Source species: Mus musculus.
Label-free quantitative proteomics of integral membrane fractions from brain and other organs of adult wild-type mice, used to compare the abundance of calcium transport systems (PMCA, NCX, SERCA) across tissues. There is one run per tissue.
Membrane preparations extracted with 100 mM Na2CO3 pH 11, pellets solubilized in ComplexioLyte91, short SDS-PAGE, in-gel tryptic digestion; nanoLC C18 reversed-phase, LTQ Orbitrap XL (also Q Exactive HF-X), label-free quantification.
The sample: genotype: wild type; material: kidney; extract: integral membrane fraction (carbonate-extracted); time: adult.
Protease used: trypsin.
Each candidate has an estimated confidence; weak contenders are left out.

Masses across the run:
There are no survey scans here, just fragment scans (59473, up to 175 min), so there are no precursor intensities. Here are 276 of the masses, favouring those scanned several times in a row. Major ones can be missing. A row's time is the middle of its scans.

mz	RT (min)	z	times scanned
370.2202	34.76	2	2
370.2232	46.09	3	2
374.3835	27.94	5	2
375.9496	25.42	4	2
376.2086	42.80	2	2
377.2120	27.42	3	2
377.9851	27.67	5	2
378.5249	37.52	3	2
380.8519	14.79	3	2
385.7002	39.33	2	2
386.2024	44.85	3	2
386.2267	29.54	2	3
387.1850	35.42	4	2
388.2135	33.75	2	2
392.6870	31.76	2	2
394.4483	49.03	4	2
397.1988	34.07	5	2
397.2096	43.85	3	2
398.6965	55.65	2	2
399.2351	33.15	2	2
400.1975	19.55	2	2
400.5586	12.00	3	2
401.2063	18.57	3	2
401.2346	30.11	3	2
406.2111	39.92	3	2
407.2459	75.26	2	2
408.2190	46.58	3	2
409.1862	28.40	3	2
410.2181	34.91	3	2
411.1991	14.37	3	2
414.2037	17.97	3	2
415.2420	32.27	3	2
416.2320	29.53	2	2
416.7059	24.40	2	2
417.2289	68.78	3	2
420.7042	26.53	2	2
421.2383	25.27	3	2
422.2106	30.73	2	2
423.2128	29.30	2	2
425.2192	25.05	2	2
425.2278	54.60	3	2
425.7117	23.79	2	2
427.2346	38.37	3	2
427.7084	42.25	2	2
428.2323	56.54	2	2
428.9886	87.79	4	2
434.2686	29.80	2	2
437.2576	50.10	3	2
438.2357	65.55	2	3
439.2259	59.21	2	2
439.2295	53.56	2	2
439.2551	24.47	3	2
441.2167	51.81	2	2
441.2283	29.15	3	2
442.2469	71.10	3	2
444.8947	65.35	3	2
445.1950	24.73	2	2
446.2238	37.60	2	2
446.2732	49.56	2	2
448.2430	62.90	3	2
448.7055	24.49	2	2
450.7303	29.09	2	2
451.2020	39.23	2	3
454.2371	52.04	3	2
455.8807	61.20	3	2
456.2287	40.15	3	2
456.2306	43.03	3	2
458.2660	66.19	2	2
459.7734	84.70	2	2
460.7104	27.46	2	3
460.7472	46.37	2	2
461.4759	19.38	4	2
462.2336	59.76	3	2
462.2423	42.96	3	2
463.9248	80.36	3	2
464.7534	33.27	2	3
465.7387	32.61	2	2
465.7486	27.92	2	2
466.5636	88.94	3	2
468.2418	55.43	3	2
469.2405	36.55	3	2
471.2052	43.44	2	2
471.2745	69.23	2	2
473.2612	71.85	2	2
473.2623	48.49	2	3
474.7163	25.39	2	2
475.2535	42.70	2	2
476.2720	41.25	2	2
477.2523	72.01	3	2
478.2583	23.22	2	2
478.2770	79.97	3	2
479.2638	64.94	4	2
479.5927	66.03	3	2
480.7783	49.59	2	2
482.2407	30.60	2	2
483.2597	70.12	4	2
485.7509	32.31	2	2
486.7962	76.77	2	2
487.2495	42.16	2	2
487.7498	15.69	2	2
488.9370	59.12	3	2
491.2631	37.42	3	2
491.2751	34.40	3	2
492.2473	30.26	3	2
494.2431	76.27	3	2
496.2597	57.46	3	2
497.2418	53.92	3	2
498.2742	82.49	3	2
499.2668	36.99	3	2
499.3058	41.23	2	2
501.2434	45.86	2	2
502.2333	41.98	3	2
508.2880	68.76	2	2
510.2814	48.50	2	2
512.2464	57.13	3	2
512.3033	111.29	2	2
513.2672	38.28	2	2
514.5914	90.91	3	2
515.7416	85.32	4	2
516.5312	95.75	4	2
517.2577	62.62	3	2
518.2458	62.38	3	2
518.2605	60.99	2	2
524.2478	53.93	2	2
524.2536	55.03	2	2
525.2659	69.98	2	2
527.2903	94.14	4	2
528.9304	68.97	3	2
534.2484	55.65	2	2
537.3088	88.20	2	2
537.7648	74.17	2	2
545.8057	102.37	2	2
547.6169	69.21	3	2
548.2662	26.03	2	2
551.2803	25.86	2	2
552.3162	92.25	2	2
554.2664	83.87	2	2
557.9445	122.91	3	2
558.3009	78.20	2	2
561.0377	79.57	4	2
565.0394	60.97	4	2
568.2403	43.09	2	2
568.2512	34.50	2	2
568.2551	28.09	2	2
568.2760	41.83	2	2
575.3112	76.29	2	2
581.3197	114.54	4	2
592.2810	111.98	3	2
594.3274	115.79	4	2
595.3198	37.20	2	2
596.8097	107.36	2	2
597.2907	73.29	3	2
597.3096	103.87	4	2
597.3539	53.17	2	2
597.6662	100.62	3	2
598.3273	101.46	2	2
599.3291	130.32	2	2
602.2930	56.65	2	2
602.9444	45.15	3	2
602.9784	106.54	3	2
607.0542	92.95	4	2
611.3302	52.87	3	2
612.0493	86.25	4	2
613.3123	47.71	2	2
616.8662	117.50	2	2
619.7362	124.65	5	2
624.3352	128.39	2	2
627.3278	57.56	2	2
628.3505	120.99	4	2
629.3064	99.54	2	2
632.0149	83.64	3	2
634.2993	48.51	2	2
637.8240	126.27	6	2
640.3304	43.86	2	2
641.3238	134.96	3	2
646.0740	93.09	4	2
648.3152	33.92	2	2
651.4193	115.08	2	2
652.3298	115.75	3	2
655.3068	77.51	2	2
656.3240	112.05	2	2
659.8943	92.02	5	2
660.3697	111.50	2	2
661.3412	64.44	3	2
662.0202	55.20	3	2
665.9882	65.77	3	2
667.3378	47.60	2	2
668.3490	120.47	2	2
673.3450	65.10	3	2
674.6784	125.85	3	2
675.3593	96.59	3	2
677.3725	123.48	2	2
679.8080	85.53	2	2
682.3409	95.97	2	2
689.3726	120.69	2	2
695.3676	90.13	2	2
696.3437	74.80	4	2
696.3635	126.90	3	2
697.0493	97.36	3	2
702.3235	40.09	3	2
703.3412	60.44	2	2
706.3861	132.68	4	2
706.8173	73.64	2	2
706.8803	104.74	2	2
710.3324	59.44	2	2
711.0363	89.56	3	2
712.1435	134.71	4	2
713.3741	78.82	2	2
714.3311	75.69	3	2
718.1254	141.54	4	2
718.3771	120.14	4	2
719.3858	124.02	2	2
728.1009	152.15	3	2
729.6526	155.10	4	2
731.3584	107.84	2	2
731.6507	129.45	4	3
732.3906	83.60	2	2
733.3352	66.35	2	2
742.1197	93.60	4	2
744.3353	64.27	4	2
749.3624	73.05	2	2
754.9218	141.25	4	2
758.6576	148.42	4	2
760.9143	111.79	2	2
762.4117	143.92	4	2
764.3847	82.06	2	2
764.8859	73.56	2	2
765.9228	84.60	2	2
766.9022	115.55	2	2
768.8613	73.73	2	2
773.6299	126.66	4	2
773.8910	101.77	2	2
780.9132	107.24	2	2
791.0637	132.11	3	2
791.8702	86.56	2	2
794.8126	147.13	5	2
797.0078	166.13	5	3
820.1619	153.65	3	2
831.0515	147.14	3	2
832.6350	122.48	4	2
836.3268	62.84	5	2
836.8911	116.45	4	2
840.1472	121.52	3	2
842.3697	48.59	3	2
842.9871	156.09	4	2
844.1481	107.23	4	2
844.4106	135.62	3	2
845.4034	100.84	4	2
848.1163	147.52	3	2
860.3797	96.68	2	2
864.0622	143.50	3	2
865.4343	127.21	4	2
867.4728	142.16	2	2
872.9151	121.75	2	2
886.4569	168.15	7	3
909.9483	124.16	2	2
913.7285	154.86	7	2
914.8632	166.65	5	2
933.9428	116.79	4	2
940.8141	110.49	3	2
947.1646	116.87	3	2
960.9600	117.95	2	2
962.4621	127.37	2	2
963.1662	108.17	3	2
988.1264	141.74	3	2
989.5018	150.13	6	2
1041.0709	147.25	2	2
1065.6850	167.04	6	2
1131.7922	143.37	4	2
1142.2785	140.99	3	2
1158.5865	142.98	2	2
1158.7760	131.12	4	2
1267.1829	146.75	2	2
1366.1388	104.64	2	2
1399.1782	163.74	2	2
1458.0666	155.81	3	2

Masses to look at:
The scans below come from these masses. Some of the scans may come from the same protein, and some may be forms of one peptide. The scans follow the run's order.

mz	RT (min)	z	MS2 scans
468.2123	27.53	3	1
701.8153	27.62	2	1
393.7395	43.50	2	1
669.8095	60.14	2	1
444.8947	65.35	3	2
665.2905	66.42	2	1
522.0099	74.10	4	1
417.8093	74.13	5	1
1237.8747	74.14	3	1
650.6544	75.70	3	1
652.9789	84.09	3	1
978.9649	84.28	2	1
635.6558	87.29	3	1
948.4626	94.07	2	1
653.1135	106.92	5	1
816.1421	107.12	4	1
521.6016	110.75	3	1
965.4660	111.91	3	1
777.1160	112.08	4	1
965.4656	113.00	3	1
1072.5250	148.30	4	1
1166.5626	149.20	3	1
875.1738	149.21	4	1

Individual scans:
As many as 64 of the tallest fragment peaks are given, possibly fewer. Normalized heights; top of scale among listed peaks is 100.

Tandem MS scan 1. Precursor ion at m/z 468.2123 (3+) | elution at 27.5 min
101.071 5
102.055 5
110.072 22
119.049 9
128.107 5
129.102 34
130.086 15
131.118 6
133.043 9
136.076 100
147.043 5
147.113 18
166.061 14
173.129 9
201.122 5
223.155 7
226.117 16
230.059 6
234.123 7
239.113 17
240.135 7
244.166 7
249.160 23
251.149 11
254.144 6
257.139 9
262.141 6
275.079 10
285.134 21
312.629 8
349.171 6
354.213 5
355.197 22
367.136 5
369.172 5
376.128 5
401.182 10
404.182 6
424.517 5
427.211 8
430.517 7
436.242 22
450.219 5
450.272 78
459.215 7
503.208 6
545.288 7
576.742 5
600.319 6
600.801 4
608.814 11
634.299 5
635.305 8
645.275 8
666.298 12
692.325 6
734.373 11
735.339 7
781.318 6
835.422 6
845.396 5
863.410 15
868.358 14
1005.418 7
Putative peptide: IHFHSDSETSDK
Assignment confidence: 99%
Ion assignments:
* 102.055 = Imm-E
* 110.072 = Imm-H
* 129.102 = y1-H2O
* 130.086 = y1-NH3
* 147.113 = y1
* 223.155 = a2
* 251.149 = b2
* 262.141 = y2
* 349.171 = y3
* 369.172 = b6^2
* 430.517 = y11^3
* 450.219 = y4
* 503.208 = y9^2
* 576.742 = y10^2
* 645.275 = y11^2
* 666.298 = y6
* 781.318 = y7
* 868.358 = y8
* 1005.418 = y9

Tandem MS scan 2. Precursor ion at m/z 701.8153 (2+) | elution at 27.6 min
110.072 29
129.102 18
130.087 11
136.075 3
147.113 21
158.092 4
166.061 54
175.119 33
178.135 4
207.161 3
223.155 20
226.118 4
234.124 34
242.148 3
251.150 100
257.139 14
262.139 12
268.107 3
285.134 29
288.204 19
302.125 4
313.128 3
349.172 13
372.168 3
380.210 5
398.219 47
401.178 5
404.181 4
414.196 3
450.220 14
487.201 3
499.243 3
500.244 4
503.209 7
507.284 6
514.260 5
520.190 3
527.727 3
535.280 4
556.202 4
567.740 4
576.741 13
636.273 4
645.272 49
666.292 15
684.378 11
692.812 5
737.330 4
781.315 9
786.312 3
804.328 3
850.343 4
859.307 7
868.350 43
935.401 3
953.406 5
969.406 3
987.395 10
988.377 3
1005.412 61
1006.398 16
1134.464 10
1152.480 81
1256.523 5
The same neutral mass as scan 1, in a different charge state and at about the same time. Recurring here: that scan's y4, y6, y7, y8, y9, y9^2, y10^2 and y11^2.
Putative peptide: IHFHSDSETSDK
Assignment confidence: 99%
Ion assignments:
* 110.072 = Imm-H
* 129.102 = y1-H2O
* 130.087 = y1-NH3
* 147.113 = y1
* 223.155 = a2
* 251.150 = b2
* 257.139 = internal HF-CO
* 262.139 = y2
* 285.134 = internal HF
* 349.172 = y3
* 372.168 = internal FHS
* 380.210 = b3-H2O
* 398.219 = b3
* 450.220 = y4
* 503.209 = y9^2
* 507.284 = a4
* 527.727 = b9^2
* 535.280 = b4
* 567.740 = y10-H2O^2
* 576.741 = y10^2
* 636.273 = y11-H2O^2
* 645.272 = y11^2
* 666.292 = y6
* 692.812 = precursor-H2O^2
* 737.330 = b6
* 781.315 = y7
* 850.343 = y8-H2O
* 868.350 = y8
* 935.401 = b8-H2O
* 953.406 = b8
* 987.395 = y9-H2O
* 988.377 = y9-NH3
* 1005.412 = y9
* 1134.464 = y10-H2O
* 1152.480 = y10
* 1256.523 = b11

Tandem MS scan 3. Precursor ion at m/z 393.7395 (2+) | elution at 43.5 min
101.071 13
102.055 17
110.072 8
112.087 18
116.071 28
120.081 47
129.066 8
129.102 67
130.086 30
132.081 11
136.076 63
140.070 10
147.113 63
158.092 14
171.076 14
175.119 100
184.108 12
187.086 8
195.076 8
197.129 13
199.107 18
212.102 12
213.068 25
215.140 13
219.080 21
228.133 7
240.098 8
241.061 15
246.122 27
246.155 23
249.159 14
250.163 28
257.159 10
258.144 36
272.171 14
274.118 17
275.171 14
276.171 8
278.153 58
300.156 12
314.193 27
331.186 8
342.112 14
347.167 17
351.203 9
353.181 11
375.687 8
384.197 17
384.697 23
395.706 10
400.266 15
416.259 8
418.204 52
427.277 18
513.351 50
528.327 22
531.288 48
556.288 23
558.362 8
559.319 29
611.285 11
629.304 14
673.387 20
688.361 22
Putative peptide: IDALVQK
Assignment confidence: 90%
Ion assignments:
* 101.071 = Imm-Q
* 129.102 = y1-H2O
* 130.086 = y1-NH3
* 147.113 = y1
* 257.159 = y2-H2O
* 258.144 = y2-NH3
* 275.171 = y2
* 300.156 = b3
* 558.362 = y5
* 673.387 = y6

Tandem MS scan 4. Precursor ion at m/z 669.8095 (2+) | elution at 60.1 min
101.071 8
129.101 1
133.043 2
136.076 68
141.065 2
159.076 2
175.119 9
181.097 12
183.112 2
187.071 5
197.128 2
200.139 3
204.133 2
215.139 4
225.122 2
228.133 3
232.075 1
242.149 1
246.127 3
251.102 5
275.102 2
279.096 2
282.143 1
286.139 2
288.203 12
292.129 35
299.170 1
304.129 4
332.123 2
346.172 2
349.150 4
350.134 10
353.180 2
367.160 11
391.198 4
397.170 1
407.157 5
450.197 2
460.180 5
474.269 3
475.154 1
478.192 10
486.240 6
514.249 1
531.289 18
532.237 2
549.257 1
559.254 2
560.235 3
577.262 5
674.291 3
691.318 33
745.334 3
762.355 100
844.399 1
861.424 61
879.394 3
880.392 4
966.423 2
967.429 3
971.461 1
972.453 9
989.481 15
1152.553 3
Putative peptide: ADYQVAC[Carbamidomethyl]GGELR
Assignment confidence: 99%
Ion assignments:
* 101.071 = Imm-Q
* 133.043 = Imm-C(cam)
* 136.076 = Imm-Y
* 159.076 = a2
* 175.119 = y1
* 187.071 = b2
* 200.139 = internal QV-CO
* 228.133 = internal QV
* 232.075 = internal AC[Carbamidomethyl]
* 251.102 = internal DY-CO
* 279.096 = internal DY
* 288.203 = y2
* 292.129 = internal YQ
* 299.170 = internal QVA
* 332.123 = b3-H2O
* 350.134 = b3
* 391.198 = internal YQV
* 407.157 = internal DYQ
* 450.197 = a4
* 460.180 = b4-H2O
* 474.269 = y4
* 478.192 = b4
* 486.240 = y9-H2O^2
* 531.289 = y5
* 559.254 = b5-H2O
* 560.235 = b5-NH3
* 577.262 = b5
* 674.291 = y6-NH3
* 691.318 = y6
* 745.334 = y7-NH3
* 762.355 = y7
* 844.399 = y8-NH3
* 861.424 = y8
* 972.453 = y9-NH3
* 989.481 = y9
* 1152.553 = y10

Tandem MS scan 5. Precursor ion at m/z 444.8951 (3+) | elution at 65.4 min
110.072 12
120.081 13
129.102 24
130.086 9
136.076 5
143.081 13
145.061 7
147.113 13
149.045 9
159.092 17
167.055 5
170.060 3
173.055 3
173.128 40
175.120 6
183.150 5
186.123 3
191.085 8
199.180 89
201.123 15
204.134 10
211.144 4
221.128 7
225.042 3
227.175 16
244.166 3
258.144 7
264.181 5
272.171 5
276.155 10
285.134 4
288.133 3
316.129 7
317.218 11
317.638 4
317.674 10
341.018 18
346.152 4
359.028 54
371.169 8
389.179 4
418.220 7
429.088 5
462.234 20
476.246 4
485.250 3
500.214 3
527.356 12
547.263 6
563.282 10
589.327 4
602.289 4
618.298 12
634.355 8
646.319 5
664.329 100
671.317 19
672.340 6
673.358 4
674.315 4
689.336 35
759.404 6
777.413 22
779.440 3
Putative peptide: DGPFHHDPILGK
Assignment confidence: 90%
Ion assignments:
* 110.072 = Imm-H
* 120.081 = Imm-F
* 129.102 = y1-H2O
* 130.086 = y1-NH3
* 145.061 = a2
* 147.113 = y1
* 173.055 = b2
* 186.123 = y2-H2O
* 204.134 = y2
* 264.181 = y5^2
* 317.218 = y3
* 346.152 = b6^2
* 527.356 = y5
* 779.440 = y7
Probable co-eluting peptide: LITTWEK [z=2] - b2 227.175, y2 276.155, y3 462.234, y4 563.282, y5 664.329, y6 777.413

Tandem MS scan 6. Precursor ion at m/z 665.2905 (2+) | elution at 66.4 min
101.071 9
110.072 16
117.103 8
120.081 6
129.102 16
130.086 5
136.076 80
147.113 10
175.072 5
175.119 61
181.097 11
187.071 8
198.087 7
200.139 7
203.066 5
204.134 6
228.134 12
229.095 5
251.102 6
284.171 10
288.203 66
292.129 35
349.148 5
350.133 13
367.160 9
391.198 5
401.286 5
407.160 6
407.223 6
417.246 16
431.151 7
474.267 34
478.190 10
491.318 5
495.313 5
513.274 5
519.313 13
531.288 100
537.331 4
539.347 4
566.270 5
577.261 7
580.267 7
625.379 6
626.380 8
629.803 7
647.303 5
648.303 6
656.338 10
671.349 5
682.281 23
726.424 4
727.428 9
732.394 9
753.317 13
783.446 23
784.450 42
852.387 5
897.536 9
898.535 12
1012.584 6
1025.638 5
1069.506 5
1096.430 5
Compared with scan 4, the neutral mass is about 9.04 Da lighter. Recurring here: that scan's b2, b3, b4, b5, y1, y2, y4 and y5. Moved by the same mass: that scan's y6 to 682.281, y7 to 753.317, y8 to 852.387.
Putative peptide: ADYQVAC[Trioxidation]GGELR
Assignment confidence: 90%
Ion assignments:
* 101.071 = Imm-Q
* 136.076 = Imm-Y
* 175.119 = y1
* 187.071 = b2
* 200.139 = internal QV-CO
* 228.134 = internal QV
* 288.203 = y2
* 292.129 = internal YQ
* 350.133 = b3
* 391.198 = internal YQV
* 417.246 = y3
* 474.267 = y4
* 478.190 = b4
* 513.274 = y5-H2O
* 531.288 = y5
* 577.261 = b5
* 648.303 = b6
* 682.281 = y6
* 753.317 = y7
* 852.387 = y8

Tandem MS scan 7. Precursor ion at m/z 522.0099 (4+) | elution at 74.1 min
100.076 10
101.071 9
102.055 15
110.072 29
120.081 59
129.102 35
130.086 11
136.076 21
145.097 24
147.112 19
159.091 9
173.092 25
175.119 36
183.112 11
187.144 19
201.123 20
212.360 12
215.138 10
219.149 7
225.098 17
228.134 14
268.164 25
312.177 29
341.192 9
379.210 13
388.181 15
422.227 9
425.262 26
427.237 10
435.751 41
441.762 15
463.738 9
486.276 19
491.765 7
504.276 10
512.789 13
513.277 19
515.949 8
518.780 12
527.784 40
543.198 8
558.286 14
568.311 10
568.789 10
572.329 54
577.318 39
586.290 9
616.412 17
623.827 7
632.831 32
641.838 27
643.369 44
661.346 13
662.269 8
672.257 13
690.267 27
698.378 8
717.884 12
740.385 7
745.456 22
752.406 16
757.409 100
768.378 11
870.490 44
Putative peptide: GC[Carbamidomethyl]SHTFIEVGDHESLLRK
Assignment confidence: 99%
Ion assignments:
* 102.055 = Imm-E
* 110.072 = Imm-H
* 120.081 = Imm-F
* 129.102 = y1-H2O
* 130.086 = y1-NH3
* 147.112 = y1
* 441.762 = y7^2
* 518.780 = y9-H2O^2
* 527.784 = y9^2
* 543.198 = b5
* 568.311 = y10-H2O^2
* 577.318 = y10^2
* 616.412 = y5
* 632.831 = y11-H2O^2
* 641.838 = y11^2
* 662.269 = a6
* 672.257 = b6-H2O
* 690.267 = b6
* 698.378 = y12^2
* 745.456 = y6
Probable co-eluting peptide: ATLNAFLHR [z=2] - b2 173.092, y1 175.119, y2 312.177, y3 425.262, y4 572.329, y5 643.369, y6 757.409, y7 870.490

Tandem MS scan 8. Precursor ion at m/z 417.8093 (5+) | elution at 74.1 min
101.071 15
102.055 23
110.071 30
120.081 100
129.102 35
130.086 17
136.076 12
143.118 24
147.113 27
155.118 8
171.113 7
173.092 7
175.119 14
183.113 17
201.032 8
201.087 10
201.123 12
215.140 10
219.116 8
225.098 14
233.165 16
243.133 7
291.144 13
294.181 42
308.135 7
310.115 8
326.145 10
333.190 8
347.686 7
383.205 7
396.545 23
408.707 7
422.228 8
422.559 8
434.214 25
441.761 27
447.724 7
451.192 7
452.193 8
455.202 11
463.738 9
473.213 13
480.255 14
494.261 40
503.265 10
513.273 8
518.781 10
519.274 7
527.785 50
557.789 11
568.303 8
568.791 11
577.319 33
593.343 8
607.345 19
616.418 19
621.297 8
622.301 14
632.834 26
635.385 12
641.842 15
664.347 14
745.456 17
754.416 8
The same neutral mass as scan 7, at another charge and at about the same time. The peaks in common include that scan's y1, y5, y6, y7^2, y9^2, y10^2 and y11^2.
Putative peptide: GC[Carbamidomethyl]SHTFIEVGDHESLLRK
Assignment confidence: 90%
Ion assignments:
* 102.055 = Imm-E
* 110.071 = Imm-H
* 120.081 = Imm-F
* 129.102 = y1-H2O
* 130.086 = y1-NH3
* 147.113 = y1
* 308.135 = internal SHT-H2O
* 310.115 = internal GDH
* 326.145 = internal SHT
* 441.761 = y7^2
* 473.213 = internal SHTF
* 518.781 = y9-H2O^2
* 519.274 = y9-NH3^2
* 527.785 = y9^2
* 577.319 = y10^2
* 616.418 = y5
* 632.834 = y11-H2O^2
* 641.842 = y11^2
* 745.456 = y6

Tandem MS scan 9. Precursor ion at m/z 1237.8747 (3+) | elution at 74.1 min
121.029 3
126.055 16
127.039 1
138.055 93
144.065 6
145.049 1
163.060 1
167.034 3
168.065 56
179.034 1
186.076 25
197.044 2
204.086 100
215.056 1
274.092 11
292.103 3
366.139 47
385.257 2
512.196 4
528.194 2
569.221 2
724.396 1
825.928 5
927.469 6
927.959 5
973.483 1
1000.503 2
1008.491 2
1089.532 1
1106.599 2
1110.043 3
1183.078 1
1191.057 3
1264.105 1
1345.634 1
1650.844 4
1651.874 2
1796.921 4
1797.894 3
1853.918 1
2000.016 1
Putative peptide: no reliable match

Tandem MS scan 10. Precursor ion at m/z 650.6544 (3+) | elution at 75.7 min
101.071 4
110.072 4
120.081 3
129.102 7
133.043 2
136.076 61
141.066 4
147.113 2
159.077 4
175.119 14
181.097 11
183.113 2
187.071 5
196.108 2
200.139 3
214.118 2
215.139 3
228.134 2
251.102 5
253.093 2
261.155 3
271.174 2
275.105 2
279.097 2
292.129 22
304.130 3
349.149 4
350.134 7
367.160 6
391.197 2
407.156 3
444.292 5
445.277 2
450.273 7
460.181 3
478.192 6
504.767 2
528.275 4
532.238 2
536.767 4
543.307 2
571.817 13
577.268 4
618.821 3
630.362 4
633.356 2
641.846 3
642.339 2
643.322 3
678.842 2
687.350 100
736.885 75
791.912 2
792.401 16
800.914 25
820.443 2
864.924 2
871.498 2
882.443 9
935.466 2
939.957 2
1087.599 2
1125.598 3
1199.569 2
Against scan 4, this peptide measures about 611.34 Da heavier. Shared peaks include that scan's b2, b3, b4 and y1.
Putative peptide: ADYQVAC[Carbamidomethyl]GGELRGEGVIR
Assignment confidence: 99%
Ion assignments:
* 101.071 = Imm-Q
* 133.043 = Imm-C(cam)
* 136.076 = Imm-Y
* 159.077 = a2
* 175.119 = y1
* 187.071 = b2
* 200.139 = internal QV-CO
* 228.134 = internal QV
* 251.102 = internal DY-CO
* 271.174 = y2-NH3
* 279.097 = internal DY
* 292.129 = internal YQ
* 350.134 = b3
* 391.197 = internal YQV
* 407.156 = internal DYQ
* 444.292 = y4
* 450.273 = y8^2
* 460.181 = b4-H2O
* 478.192 = b4
* 543.307 = y10^2
* 571.817 = y11^2
* 630.362 = y6
* 643.322 = y12-NH3^2
* 678.842 = y13-NH3^2
* 687.350 = y13^2
* 736.885 = y14^2
* 791.912 = y15-H2O^2
* 792.401 = y15-NH3^2
* 800.914 = y15^2
* 882.443 = y16^2
* 939.957 = y17^2
* 1125.598 = y11-NH3

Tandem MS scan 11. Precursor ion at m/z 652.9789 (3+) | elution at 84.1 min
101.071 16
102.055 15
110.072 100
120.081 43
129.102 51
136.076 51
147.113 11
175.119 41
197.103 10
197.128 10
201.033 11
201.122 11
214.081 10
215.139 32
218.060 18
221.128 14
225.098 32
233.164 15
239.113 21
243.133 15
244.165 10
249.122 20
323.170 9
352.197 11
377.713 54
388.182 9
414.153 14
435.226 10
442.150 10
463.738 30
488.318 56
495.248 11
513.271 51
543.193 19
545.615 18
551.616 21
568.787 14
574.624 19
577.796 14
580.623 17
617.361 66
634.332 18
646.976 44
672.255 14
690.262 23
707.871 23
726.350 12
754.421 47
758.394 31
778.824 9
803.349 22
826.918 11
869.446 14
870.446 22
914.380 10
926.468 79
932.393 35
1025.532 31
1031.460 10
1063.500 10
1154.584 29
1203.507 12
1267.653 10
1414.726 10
Against scan 8, this peptide measures about 128.10 Da lighter. Moved by the same mass, divided by the ion's charge: scan 8's y5 to 488.318 (y4 here), y6 to 617.361 (y5 here), y7^2 to 377.713 (y6^2 here), y9^2 to 463.738 (y8^2 here), y10^2 to 513.271 (y9^2 here).
Putative peptide: GC[Carbamidomethyl]SHTFIEVGDHESLLR
Assignment confidence: 99%
Ion assignments:
* 102.055 = Imm-E
* 110.072 = Imm-H
* 120.081 = Imm-F
* 175.119 = y1
* 197.103 = internal SH-CO
* 201.122 = internal SL
* 215.139 = internal IE-CO
* 218.060 = b2
* 221.128 = internal TF-CO
* 225.098 = internal SH
* 239.113 = internal HT
* 243.133 = internal IE
* 249.122 = internal TF
* 377.713 = y6^2
* 414.153 = a4
* 435.226 = y7^2
* 442.150 = b4
* 463.738 = y8^2
* 488.318 = y4
* 513.271 = y9^2
* 543.193 = b5
* 551.616 = y14^3
* 568.787 = y10-H2O^2
* 577.796 = y10^2
* 617.361 = y5
* 634.332 = y11^2
* 646.976 = precursor-H2O^3
* 672.255 = b6-H2O
* 690.262 = b6
* 707.871 = y12^2
* 754.421 = y6
* 758.394 = y13^2
* 778.824 = b14^2
* 803.349 = b7
* 826.918 = y14^2
* 869.446 = y7
* 870.446 = y15^2
* 914.380 = b8-H2O
* 926.468 = y8
* 932.393 = b8
* 1025.532 = y9
* 1031.460 = b9
* 1154.584 = y10
* 1203.507 = b11
* 1267.653 = y11
* 1414.726 = y12

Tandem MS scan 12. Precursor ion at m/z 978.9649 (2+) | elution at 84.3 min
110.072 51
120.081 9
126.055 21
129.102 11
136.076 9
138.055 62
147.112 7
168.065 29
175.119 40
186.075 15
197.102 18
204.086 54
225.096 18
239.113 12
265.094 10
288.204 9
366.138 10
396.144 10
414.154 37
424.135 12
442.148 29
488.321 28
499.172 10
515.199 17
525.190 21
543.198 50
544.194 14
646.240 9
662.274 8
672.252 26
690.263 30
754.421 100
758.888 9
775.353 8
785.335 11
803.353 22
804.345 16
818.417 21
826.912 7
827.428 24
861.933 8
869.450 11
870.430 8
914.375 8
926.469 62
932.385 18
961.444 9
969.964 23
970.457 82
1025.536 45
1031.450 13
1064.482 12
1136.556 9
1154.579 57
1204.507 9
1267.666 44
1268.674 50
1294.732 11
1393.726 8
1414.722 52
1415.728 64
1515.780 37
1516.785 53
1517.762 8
Same neutral mass as scan 11, at another charge and at about the same time. Shared peaks include scan 11's y7, y8, y9, y10, y11, y12, y14^2 and y15^2.
Putative peptide: GC[Carbamidomethyl]SHTFIEVGDHESLLR
Assignment confidence: 99%
Ion assignments:
* 110.072 = Imm-H
* 120.081 = Imm-F
* 175.119 = y1
* 197.102 = internal SH-CO
* 225.096 = internal SH
* 239.113 = internal HT
* 288.204 = y2
* 414.154 = a4
* 424.135 = b4-H2O
* 442.148 = b4
* 488.321 = y4
* 515.199 = a5
* 525.190 = b5-H2O
* 543.198 = b5
* 662.274 = a6
* 672.252 = b6-H2O
* 690.263 = b6
* 754.421 = y6
* 775.353 = a7
* 785.335 = b7-H2O
* 803.353 = b7
* 818.417 = y14-NH3^2
* 826.912 = y14^2
* 861.933 = y15-NH3^2
* 869.450 = y7
* 870.430 = y15^2
* 914.375 = b8-H2O
* 926.469 = y8
* 932.385 = b8
* 969.964 = precursor-H2O^2
* 970.457 = precursor-NH3^2
* 1025.536 = y9
* 1031.450 = b9
* 1136.556 = y10-H2O
* 1154.579 = y10
* 1267.666 = y11
* 1268.674 = y11 13C
* 1414.722 = y12
* 1415.728 = y12 13C
* 1515.780 = y13
* 1516.785 = y13 13C

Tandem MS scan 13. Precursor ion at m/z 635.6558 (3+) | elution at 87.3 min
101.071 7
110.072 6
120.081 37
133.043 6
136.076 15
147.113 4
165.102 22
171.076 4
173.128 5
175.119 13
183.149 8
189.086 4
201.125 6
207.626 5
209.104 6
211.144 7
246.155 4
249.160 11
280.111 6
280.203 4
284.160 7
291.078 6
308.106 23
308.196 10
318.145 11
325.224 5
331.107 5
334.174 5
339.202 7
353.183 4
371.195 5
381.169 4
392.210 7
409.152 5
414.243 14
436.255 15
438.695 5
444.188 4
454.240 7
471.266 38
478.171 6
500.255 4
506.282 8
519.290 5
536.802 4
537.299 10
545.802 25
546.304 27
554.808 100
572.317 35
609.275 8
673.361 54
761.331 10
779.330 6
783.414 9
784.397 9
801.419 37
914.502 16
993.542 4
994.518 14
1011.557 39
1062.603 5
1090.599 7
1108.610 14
Putative peptide: FC[Carbamidomethyl]TSLSTPPLQTTGPAAR
Assignment confidence: 99%
Ion assignments:
* 101.071 = Imm-Q
* 120.081 = Imm-F
* 133.043 = Imm-C(cam)
* 171.076 = internal TS-H2O
* 173.128 = internal SL-CO
* 175.119 = y1
* 183.149 = internal PL-CO
* 189.086 = internal TS
* 201.125 = internal SL
* 207.626 = y4^2
* 211.144 = internal PL
* 246.155 = y2
* 280.111 = a2
* 308.106 = b2
* 308.196 = internal PPL
* 339.202 = internal PLQ
* 392.210 = y8-H2O^2
* 409.152 = b3
* 414.243 = y4
* 436.255 = internal PPLQ
* 454.240 = y5-NH3
* 471.266 = y5
* 478.171 = b4-H2O
* 506.282 = y10^2
* 537.299 = internal PPLQT
* 545.802 = y11-H2O^2
* 546.304 = y11-H2O^2 13C
* 554.808 = y11^2
* 572.317 = y6
* 673.361 = y7
* 779.330 = b7-H2O
* 783.414 = y8-H2O
* 784.397 = y8-NH3
* 801.419 = y8
* 914.502 = y9
* 993.542 = y10-H2O
* 1011.557 = y10
* 1090.599 = y11-H2O
* 1108.610 = y11

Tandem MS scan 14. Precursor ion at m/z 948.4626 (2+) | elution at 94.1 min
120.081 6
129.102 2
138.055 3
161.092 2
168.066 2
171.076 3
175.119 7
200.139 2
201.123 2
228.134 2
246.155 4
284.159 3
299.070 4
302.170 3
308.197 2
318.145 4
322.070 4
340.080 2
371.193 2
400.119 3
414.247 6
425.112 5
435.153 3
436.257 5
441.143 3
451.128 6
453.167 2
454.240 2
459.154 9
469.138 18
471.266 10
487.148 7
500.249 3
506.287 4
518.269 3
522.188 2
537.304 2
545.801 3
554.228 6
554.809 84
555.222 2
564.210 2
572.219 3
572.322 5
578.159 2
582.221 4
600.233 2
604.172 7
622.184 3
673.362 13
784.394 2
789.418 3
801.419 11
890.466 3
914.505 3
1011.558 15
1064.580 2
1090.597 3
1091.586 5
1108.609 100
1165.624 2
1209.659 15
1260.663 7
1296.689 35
Against scan 13, this peptide measures about 9.03 Da lighter. Recurring here: scan 13's y5, y7, y8, y9, y10, y10^2, y11 and y11^2. Moved by the same mass: that scan's b2 to 299.070, b3 to 400.119.
Putative peptide: FC[Trioxidation]TSLSTPPLQTTGPAAR
Assignment confidence: 90%
Ion assignments:
* 120.081 = Imm-F
* 175.119 = y1
* 201.123 = internal SL
* 246.155 = y2
* 284.159 = internal TSL-H2O
* 299.070 = b2
* 302.170 = internal TSL
* 308.197 = internal PPL
* 322.070 = internal C[Trioxidation]TS-H2O
* 340.080 = internal C[Trioxidation]TS
* 400.119 = b3
* 414.247 = y4
* 436.257 = internal PPLQ
* 453.167 = internal C[Trioxidation]TSL
* 454.240 = y5-NH3
* 459.154 = a4
* 469.138 = b4-H2O
* 471.266 = y5
* 487.148 = b4
* 506.287 = y10^2
* 537.304 = internal PPLQT
* 545.801 = y11-H2O^2
* 554.809 = y11^2
* 582.221 = b5-H2O
* 600.233 = b5
* 673.362 = y7
* 784.394 = y8-NH3
* 801.419 = y8
* 914.505 = y9
* 1011.558 = y10
* 1090.597 = y11-H2O
* 1091.586 = y11-NH3
* 1108.609 = y11
* 1209.659 = y12
* 1296.689 = y13

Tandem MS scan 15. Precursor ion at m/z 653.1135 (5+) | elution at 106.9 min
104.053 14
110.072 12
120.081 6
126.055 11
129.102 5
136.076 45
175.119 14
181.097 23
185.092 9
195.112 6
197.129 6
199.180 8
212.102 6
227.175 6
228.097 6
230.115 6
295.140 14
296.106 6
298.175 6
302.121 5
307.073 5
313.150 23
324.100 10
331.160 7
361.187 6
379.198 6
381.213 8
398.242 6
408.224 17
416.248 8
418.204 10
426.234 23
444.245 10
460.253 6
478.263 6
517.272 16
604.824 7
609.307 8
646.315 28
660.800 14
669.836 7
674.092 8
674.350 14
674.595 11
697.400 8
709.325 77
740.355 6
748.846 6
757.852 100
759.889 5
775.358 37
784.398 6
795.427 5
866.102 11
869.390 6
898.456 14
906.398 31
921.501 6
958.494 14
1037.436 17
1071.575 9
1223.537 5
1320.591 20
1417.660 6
Putative peptide: YC[Carbamidomethyl]GSTPPQGVHSSANSLYFHLYSEYIKR
Assignment confidence: 90%
Ion assignments:
* 110.072 = Imm-H
* 120.081 = Imm-F
* 136.076 = Imm-Y
* 175.119 = y1
* 296.106 = a2
* 324.100 = b2
* 604.824 = y9^2
* 669.836 = y10-NH3^2
* 759.889 = y11^2
* 795.427 = y6
* 866.102 = y22^3
* 898.456 = y23^3
* 958.494 = y7
* 1071.575 = y8
Probable co-eluting peptide: GATTLPPPSVMMEEVNER [z=3] - b3 230.115, b4 331.160, y3 418.204, b5 444.245, y4 517.272, y5 646.315, y6 775.358, y7 906.398, b10 921.501, y8 1037.436, y10 1223.537, y11 1320.591

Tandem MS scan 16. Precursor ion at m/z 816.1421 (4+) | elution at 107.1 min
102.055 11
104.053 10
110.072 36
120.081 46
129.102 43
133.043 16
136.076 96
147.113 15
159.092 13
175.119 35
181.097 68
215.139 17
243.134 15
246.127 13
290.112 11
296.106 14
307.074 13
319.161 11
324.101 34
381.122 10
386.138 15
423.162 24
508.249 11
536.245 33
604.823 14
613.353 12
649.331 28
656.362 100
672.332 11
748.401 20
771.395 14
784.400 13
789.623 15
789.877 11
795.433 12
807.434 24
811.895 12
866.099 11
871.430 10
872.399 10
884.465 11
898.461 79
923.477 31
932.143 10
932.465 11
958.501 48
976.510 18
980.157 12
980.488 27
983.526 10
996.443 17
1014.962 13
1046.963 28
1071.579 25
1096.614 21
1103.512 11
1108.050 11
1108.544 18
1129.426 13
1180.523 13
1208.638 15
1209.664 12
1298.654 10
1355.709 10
Same neutral mass as scan 15, in a different charge state and at about the same time. The peaks in common include scan 15's b2, y1, y6, y7, y8, y9^2, y22^3 and y23^3.
Putative peptide: YC[Carbamidomethyl]GSTPPQGVHSSANSLYFHLYSEYIKR
Assignment confidence: 90%
Ion assignments:
* 102.055 = Imm-E
* 110.072 = Imm-H
* 120.081 = Imm-F
* 133.043 = Imm-C(cam)
* 136.076 = Imm-Y
* 175.119 = y1
* 296.106 = a2
* 324.101 = b2
* 381.122 = b3
* 604.823 = y9^2
* 795.433 = y6
* 807.434 = y12-H2O^2
* 811.895 = precursor-NH3^4
* 866.099 = y22^3
* 872.399 = b17^2
* 898.461 = y23^3
* 932.143 = y24^3
* 958.501 = y7
* 980.157 = y26^3
* 980.488 = y26^3 13C
* 1071.579 = y8
* 1108.050 = y18^2
* 1108.544 = y18^2 13C
* 1208.638 = y9
* 1298.654 = y22^2
* 1355.709 = y10

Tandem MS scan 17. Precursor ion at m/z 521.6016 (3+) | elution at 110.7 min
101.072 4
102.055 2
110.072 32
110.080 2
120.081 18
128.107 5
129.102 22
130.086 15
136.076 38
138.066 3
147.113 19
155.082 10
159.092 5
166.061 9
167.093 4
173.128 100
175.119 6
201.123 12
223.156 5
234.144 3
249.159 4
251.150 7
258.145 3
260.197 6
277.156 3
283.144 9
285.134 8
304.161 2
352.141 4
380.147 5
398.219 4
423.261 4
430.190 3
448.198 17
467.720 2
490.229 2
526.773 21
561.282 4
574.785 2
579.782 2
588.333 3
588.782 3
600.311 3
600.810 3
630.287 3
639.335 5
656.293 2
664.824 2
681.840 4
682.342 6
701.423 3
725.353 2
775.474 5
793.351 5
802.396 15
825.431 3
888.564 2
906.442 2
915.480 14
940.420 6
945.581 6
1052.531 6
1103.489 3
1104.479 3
Putative peptide: SLYFHLYSEYIK
Assignment confidence: 99%
Ion assignments:
* 102.055 = Imm-E
* 110.072 = Imm-H
* 120.081 = Imm-F
* 129.102 = y1-H2O
* 130.086 = y1-NH3
* 136.076 = Imm-Y
* 147.113 = y1
* 173.128 = a2
* 201.123 = b2
* 223.156 = internal HL-CO
* 249.159 = internal LY-CO
* 251.150 = internal HL
* 260.197 = y2
* 277.156 = internal LY
* 285.134 = internal FH
* 380.147 = internal YSE
* 398.219 = internal FHL
* 423.261 = y3
* 448.198 = internal YFH
* 526.773 = y8^2
* 561.282 = internal LYFH
* 600.311 = y9^2
* 600.810 = y9^2 13C
* 639.335 = y5
* 681.840 = y10^2
* 682.342 = y10^2 13C
* 802.396 = y6
* 906.442 = b7-H2O
* 915.480 = y7
* 1052.531 = y8

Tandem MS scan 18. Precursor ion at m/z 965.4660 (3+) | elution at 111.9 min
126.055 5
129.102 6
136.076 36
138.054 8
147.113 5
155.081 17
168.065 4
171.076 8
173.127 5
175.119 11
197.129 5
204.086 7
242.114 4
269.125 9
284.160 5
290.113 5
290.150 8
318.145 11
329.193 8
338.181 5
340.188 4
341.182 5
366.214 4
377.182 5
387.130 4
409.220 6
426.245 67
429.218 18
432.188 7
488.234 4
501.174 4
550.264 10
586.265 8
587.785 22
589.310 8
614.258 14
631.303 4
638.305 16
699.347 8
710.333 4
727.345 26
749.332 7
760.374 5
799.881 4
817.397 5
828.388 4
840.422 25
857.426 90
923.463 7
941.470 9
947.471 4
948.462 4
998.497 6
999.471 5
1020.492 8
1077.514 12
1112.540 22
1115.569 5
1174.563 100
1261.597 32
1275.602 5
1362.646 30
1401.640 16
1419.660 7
Putative peptide: LPEC[Carbamidomethyl]GGILTGNYGSITSPGYPGNYPPGR
Assignment confidence: 98%
Ion assignments:
* 136.076 = Imm-Y
* 155.081 = internal PG
* 175.119 = y1
* 242.114 = internal SPG
* 269.125 = internal PGN
* 318.145 = internal PGY
* 329.193 = y3
* 340.188 = b3
* 409.220 = y4-NH3
* 426.245 = y4
* 429.218 = y8^2
* 432.188 = internal YPGN
* 501.174 = internal PEC[Carbamidomethyl]GG
* 586.265 = a6
* 587.785 = y11^2
* 589.310 = y5
* 614.258 = b6
* 631.303 = y12^2
* 699.347 = a7
* 727.345 = b7
* 760.374 = y7
* 840.422 = b8
* 857.426 = y8
* 923.463 = b9-H2O
* 941.470 = b9
* 998.497 = b10
* 1020.492 = y9
* 1077.514 = y10
* 1112.540 = b11
* 1174.563 = y11
* 1261.597 = y12
* 1275.602 = b12
* 1362.646 = y13
* 1401.640 = b14-H2O
* 1419.660 = b14

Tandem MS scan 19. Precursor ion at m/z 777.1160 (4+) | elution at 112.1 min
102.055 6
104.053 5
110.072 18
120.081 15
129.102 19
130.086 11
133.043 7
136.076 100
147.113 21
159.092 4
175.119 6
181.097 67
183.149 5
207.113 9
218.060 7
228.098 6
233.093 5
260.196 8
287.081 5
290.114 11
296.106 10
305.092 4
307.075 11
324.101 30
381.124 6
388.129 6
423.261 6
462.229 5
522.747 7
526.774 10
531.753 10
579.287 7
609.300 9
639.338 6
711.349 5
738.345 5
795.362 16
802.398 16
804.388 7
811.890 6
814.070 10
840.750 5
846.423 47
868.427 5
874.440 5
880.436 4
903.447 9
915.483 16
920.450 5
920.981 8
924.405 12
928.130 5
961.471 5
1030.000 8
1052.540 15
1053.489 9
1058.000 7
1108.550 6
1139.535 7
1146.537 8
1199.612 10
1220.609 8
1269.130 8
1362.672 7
Relative to scan 15, this peptide measures about 156.10 Da lighter. Recurring here: that scan's b2. Moved by the same mass, divided by the ion's charge: that scan's y6 to 639.338 (y5 here), y7 to 802.398 (y6 here), y8 to 915.483 (y7 here), y9^2 to 526.774 (y8^2 here), y22^3 to 814.070 (y21^3 here).
Putative peptide: YC[Carbamidomethyl]GSTPPQGVHSSANSLYFHLYSEYIK
Assignment confidence: 99%
Ion assignments:
* 102.055 = Imm-E
* 110.072 = Imm-H
* 120.081 = Imm-F
* 129.102 = y1-H2O
* 130.086 = y1-NH3
* 133.043 = Imm-C(cam)
* 136.076 = Imm-Y
* 147.113 = y1
* 218.060 = internal C[Carbamidomethyl]G
* 260.196 = y2
* 287.081 = internal C[Carbamidomethyl]GS-H2O
* 296.106 = a2
* 305.092 = internal C[Carbamidomethyl]GS
* 324.101 = b2
* 381.124 = b3
* 423.261 = y3
* 526.774 = y8^2
* 639.338 = y5
* 802.398 = y6
* 814.070 = y21^3
* 846.423 = y22^3
* 874.440 = y14^2
* 915.483 = y7
* 928.130 = y25^3
* 961.471 = y16^2
* 1030.000 = y17^2
* 1052.540 = y8
* 1199.612 = y9
* 1220.609 = y21^2
* 1269.130 = y22^2
* 1362.672 = y10
Probable co-eluting peptide: AFVHWYVGEGMEEGEFSEAR [z=3] - y1 175.119, y4 462.229, y5 609.300, y6 738.345, y7 795.362, b6 804.388, b7 903.447, y8 924.405, b10 1146.537

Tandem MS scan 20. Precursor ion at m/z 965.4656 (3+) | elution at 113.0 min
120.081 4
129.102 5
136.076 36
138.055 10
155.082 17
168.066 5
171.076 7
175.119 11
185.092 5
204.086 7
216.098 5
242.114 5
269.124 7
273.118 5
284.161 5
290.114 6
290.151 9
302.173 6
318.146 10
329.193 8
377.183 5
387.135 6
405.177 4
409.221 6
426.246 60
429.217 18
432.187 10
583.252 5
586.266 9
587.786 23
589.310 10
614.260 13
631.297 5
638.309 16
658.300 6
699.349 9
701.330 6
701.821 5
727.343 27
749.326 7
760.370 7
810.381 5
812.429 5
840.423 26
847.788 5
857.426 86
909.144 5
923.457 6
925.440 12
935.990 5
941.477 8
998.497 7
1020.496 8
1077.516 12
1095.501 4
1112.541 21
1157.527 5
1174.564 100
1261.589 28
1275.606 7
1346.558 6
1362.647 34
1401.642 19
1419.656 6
The same precursor as scan 18. The peaks in common include scan 18's y8^2, y9, y10, y11, y11^2, y12, y12^2 and y13.
Putative peptide: LPEC[Carbamidomethyl]GGILTGNYGSITSPGYPGNYPPGR
Assignment confidence: 99%
Ion assignments:
* 136.076 = Imm-Y
* 155.082 = internal PG
* 175.119 = y1
* 185.092 = internal SP
* 242.114 = internal SPG
* 269.124 = internal PGN
* 273.118 = internal TGN
* 284.161 = internal SIT-H2O
* 302.173 = internal SIT
* 318.146 = internal PGY
* 329.193 = y3
* 387.135 = internal PEC[Carbamidomethyl]
* 405.177 = internal SPGY
* 409.221 = y4-NH3
* 426.246 = y4
* 429.217 = y8^2
* 432.187 = internal YPGN
* 586.266 = a6
* 587.786 = y11^2
* 589.310 = y5
* 614.260 = b6
* 631.297 = y12^2
* 699.349 = a7
* 727.343 = b7
* 760.370 = y7
* 812.429 = a8
* 840.423 = b8
* 857.426 = y8
* 923.457 = b9-H2O
* 941.477 = b9
* 998.497 = b10
* 1020.496 = y9
* 1077.516 = y10
* 1095.501 = b11-NH3
* 1112.541 = b11
* 1157.527 = y11-NH3
* 1174.564 = y11
* 1261.589 = y12
* 1275.606 = b12
* 1362.647 = y13
* 1401.642 = b14-H2O
* 1419.656 = b14

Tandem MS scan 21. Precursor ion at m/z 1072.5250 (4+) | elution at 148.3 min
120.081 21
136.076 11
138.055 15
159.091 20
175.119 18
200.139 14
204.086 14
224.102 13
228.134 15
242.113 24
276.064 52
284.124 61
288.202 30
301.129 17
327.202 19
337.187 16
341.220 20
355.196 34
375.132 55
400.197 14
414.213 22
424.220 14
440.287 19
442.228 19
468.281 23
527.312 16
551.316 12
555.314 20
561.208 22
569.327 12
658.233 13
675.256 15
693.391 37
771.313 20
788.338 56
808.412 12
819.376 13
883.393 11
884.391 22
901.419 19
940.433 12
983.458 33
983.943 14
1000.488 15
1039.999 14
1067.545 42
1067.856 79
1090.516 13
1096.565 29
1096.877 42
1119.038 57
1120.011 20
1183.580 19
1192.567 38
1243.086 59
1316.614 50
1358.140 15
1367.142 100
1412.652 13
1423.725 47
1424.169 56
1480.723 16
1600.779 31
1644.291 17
Putative peptide: DC[Carbamidomethyl]VWNLLVSPGSLITFTFGTLSLESHNDC[Carbamidomethyl]SKDYLEIR
Assignment confidence: 99%
Ion assignments:
* 120.081 = Imm-F
* 136.076 = Imm-Y
* 159.091 = Imm-W
* 175.119 = y1
* 200.139 = internal NL-CO
* 224.102 = internal SPG-H2O
* 228.134 = internal NL
* 242.113 = internal SPG
* 276.064 = b2
* 288.202 = y2
* 301.129 = internal WN
* 341.220 = internal NLL
* 355.196 = internal PGSL
* 375.132 = b3
* 400.197 = internal VWN
* 414.213 = internal WNL
* 440.287 = internal NLLV
* 468.281 = internal PGSLI
* 561.208 = b4
* 569.327 = internal PGSLIT
* 658.233 = b5-NH3
* 675.256 = b5
* 693.391 = y5
* 771.313 = b6-NH3
* 788.338 = b6
* 808.412 = y6
* 883.393 = y14^2
* 884.391 = b7-NH3
* 901.419 = b7
* 983.458 = y16^2
* 1000.488 = b8
* 1039.999 = y17^2
* 1090.516 = y18^2
* 1119.038 = y19^2
* 1183.580 = y9
* 1192.567 = y20^2
* 1243.086 = y21^2
* 1316.614 = y22^2
* 1358.140 = y23-H2O^2
* 1367.142 = y23^2
* 1412.652 = y11
* 1600.779 = y28^2
* 1644.291 = y29^2

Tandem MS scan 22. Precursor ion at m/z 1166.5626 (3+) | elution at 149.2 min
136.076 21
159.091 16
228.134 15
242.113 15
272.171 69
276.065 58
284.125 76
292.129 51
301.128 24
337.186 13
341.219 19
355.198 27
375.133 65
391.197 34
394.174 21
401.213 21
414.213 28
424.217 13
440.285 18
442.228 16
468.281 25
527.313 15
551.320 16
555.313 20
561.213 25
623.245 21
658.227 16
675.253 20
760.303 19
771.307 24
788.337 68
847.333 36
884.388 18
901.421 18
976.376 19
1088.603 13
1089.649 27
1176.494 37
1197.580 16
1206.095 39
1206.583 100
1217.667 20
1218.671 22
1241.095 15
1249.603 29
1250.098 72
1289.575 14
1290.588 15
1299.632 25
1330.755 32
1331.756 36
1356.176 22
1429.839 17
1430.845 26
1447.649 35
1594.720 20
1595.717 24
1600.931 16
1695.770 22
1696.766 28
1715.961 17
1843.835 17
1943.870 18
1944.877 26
Relative to scan 21, the neutral mass is about 789.40 Da lighter. The peaks in common include scan 21's b2, b3, b4, b5, b6 and b7. Moved by the same mass, divided by the ion's charge: that scan's y9 to 394.174 (y3 here), y11 to 623.245 (y5 here), y28^2 to 1206.095 (y22^2 here), y29^2 to 1249.603 (y23^2 here).
Putative peptide: DC[Carbamidomethyl]VWNLLVSPGSLITFTFGTLSLESHNDC[Carbamidomethyl]SK
Assignment confidence: 99%
Ion assignments:
* 159.091 = Imm-W
* 242.113 = internal SPG
* 276.065 = b2
* 341.219 = internal NLL
* 355.198 = internal PGSL
* 375.133 = b3
* 394.174 = y3
* 414.213 = internal WNL
* 440.285 = internal NLLV
* 468.281 = internal PGSLI
* 561.213 = b4
* 623.245 = y5
* 658.227 = b5-NH3
* 675.253 = b5
* 760.303 = y6
* 771.307 = b6-NH3
* 788.337 = b6
* 847.333 = y7
* 884.388 = b7-NH3
* 901.421 = b7
* 976.376 = y8
* 1176.494 = y10
* 1197.580 = y22-NH3^2
* 1206.095 = y22^2
* 1241.095 = y23-NH3^2
* 1249.603 = y23^2
* 1250.098 = y23^2 13C
* 1289.575 = y11
* 1290.588 = y11 13C
* 1447.649 = y13
* 1594.720 = y14
* 1595.717 = y14 13C
* 1695.770 = y15
* 1696.766 = y15 13C
* 1943.870 = y17
* 1944.877 = y17 13C

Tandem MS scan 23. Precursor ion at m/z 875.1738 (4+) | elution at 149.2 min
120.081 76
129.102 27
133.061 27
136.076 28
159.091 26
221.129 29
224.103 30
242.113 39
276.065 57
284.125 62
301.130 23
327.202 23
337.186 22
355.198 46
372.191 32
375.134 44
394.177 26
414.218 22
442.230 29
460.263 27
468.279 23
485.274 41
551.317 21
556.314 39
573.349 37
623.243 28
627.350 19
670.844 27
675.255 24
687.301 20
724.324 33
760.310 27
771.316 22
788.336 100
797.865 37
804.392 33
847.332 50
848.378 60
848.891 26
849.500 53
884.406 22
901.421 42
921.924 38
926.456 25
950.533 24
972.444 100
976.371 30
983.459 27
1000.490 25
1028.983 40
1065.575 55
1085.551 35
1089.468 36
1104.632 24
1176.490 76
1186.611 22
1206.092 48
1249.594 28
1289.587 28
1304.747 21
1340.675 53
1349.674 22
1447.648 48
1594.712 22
The same neutral mass as scan 22, in a different charge state and at about the same time. Recurring here: scan 22's y7, y8, y10, y11, y13, y14, y22^2 and y23^2.
Putative peptide: DC[Carbamidomethyl]VWNLLVSPGSLITFTFGTLSLESHNDC[Carbamidomethyl]SK
Assignment confidence: 99%
Ion assignments:
* 120.081 = Imm-F
* 129.102 = y1-H2O
* 159.091 = Imm-W
* 224.103 = internal SPG-H2O
* 242.113 = internal SPG
* 276.065 = b2
* 301.130 = internal WN
* 355.198 = internal PGSL
* 375.134 = b3
* 394.177 = y3
* 468.279 = internal PGSLI
* 623.243 = y5
* 675.255 = b5
* 687.301 = y12-NH3^2
* 724.324 = y13^2
* 760.310 = y6
* 771.316 = b6-NH3
* 788.336 = b6
* 797.865 = y14^2
* 804.392 = y22^3
* 847.332 = y7
* 848.378 = y15^2
* 884.406 = b7-NH3
* 901.421 = b7
* 921.924 = y16^2
* 972.444 = y17^2
* 976.371 = y8
* 983.459 = b8-NH3
* 1000.490 = b8
* 1028.983 = y18^2
* 1089.468 = y9
* 1176.490 = y10
* 1206.092 = y22^2
* 1249.594 = y23^2
* 1289.587 = y11
* 1447.648 = y13
* 1594.712 = y14

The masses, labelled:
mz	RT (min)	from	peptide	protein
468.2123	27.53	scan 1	IHFHSDSETSDK	Cubn
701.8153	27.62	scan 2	IHFHSDSETSDK	Cubn
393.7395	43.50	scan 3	IDALVQK	Cubn
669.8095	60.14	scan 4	ADYQVAC[Carbamidomethyl]GGELR	Cubn
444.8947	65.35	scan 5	DGPFHHDPILGK	Cubn
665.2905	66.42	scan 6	ADYQVAC[Trioxidation]GGELR	Cubn
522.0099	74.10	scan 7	GC[Carbamidomethyl]SHTFIEVGDHESLLRK	Cubn
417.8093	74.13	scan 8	GC[Carbamidomethyl]SHTFIEVGDHESLLRK	Cubn
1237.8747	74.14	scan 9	unlabelled	-
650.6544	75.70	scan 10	ADYQVAC[Carbamidomethyl]GGELRGEGVIR	Cubn
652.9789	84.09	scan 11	GC[Carbamidomethyl]SHTFIEVGDHESLLR	Cubn
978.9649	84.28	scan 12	GC[Carbamidomethyl]SHTFIEVGDHESLLR	Cubn
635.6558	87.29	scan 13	FC[Carbamidomethyl]TSLSTPPLQTTGPAAR	Cubn
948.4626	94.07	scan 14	FC[Trioxidation]TSLSTPPLQTTGPAAR	Cubn
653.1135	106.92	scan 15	YC[Carbamidomethyl]GSTPPQGVHSSANSLYFHLYSEYIKR	Cubn
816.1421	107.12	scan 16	YC[Carbamidomethyl]GSTPPQGVHSSANSLYFHLYSEYIKR	Cubn
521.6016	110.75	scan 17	SLYFHLYSEYIK	Cubn
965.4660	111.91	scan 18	LPEC[Carbamidomethyl]GGILTGNYGSITSPGYPGNYPPGR	Cubn
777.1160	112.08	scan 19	YC[Carbamidomethyl]GSTPPQGVHSSANSLYFHLYSEYIK	Cubn
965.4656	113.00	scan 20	LPEC[Carbamidomethyl]GGILTGNYGSITSPGYPGNYPPGR	Cubn
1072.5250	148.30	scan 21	DC[Carbamidomethyl]VWNLLVSPGSLITFTFGTLSLESHNDC[Carbamidomethyl]SKDYLEIR	Cubn
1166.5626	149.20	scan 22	DC[Carbamidomethyl]VWNLLVSPGSLITFTFGTLSLESHNDC[Carbamidomethyl]SK	Cubn
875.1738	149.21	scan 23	DC[Carbamidomethyl]VWNLLVSPGSLITFTFGTLSLESHNDC[Carbamidomethyl]SK	Cubn

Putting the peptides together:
- Scans 1, 2, 3, 4, 5, 6, 7, 8, 10, 11, 12, 13, 14, 15, 16, 17, 18, 19, 20, 21, 22 and 23: 14 peptides of Cubilin (Cubn, Q9JLB4). These scans cover residues 548-575, 587-693, 760-777, 800-806 and 811-828 of its 3623 residues.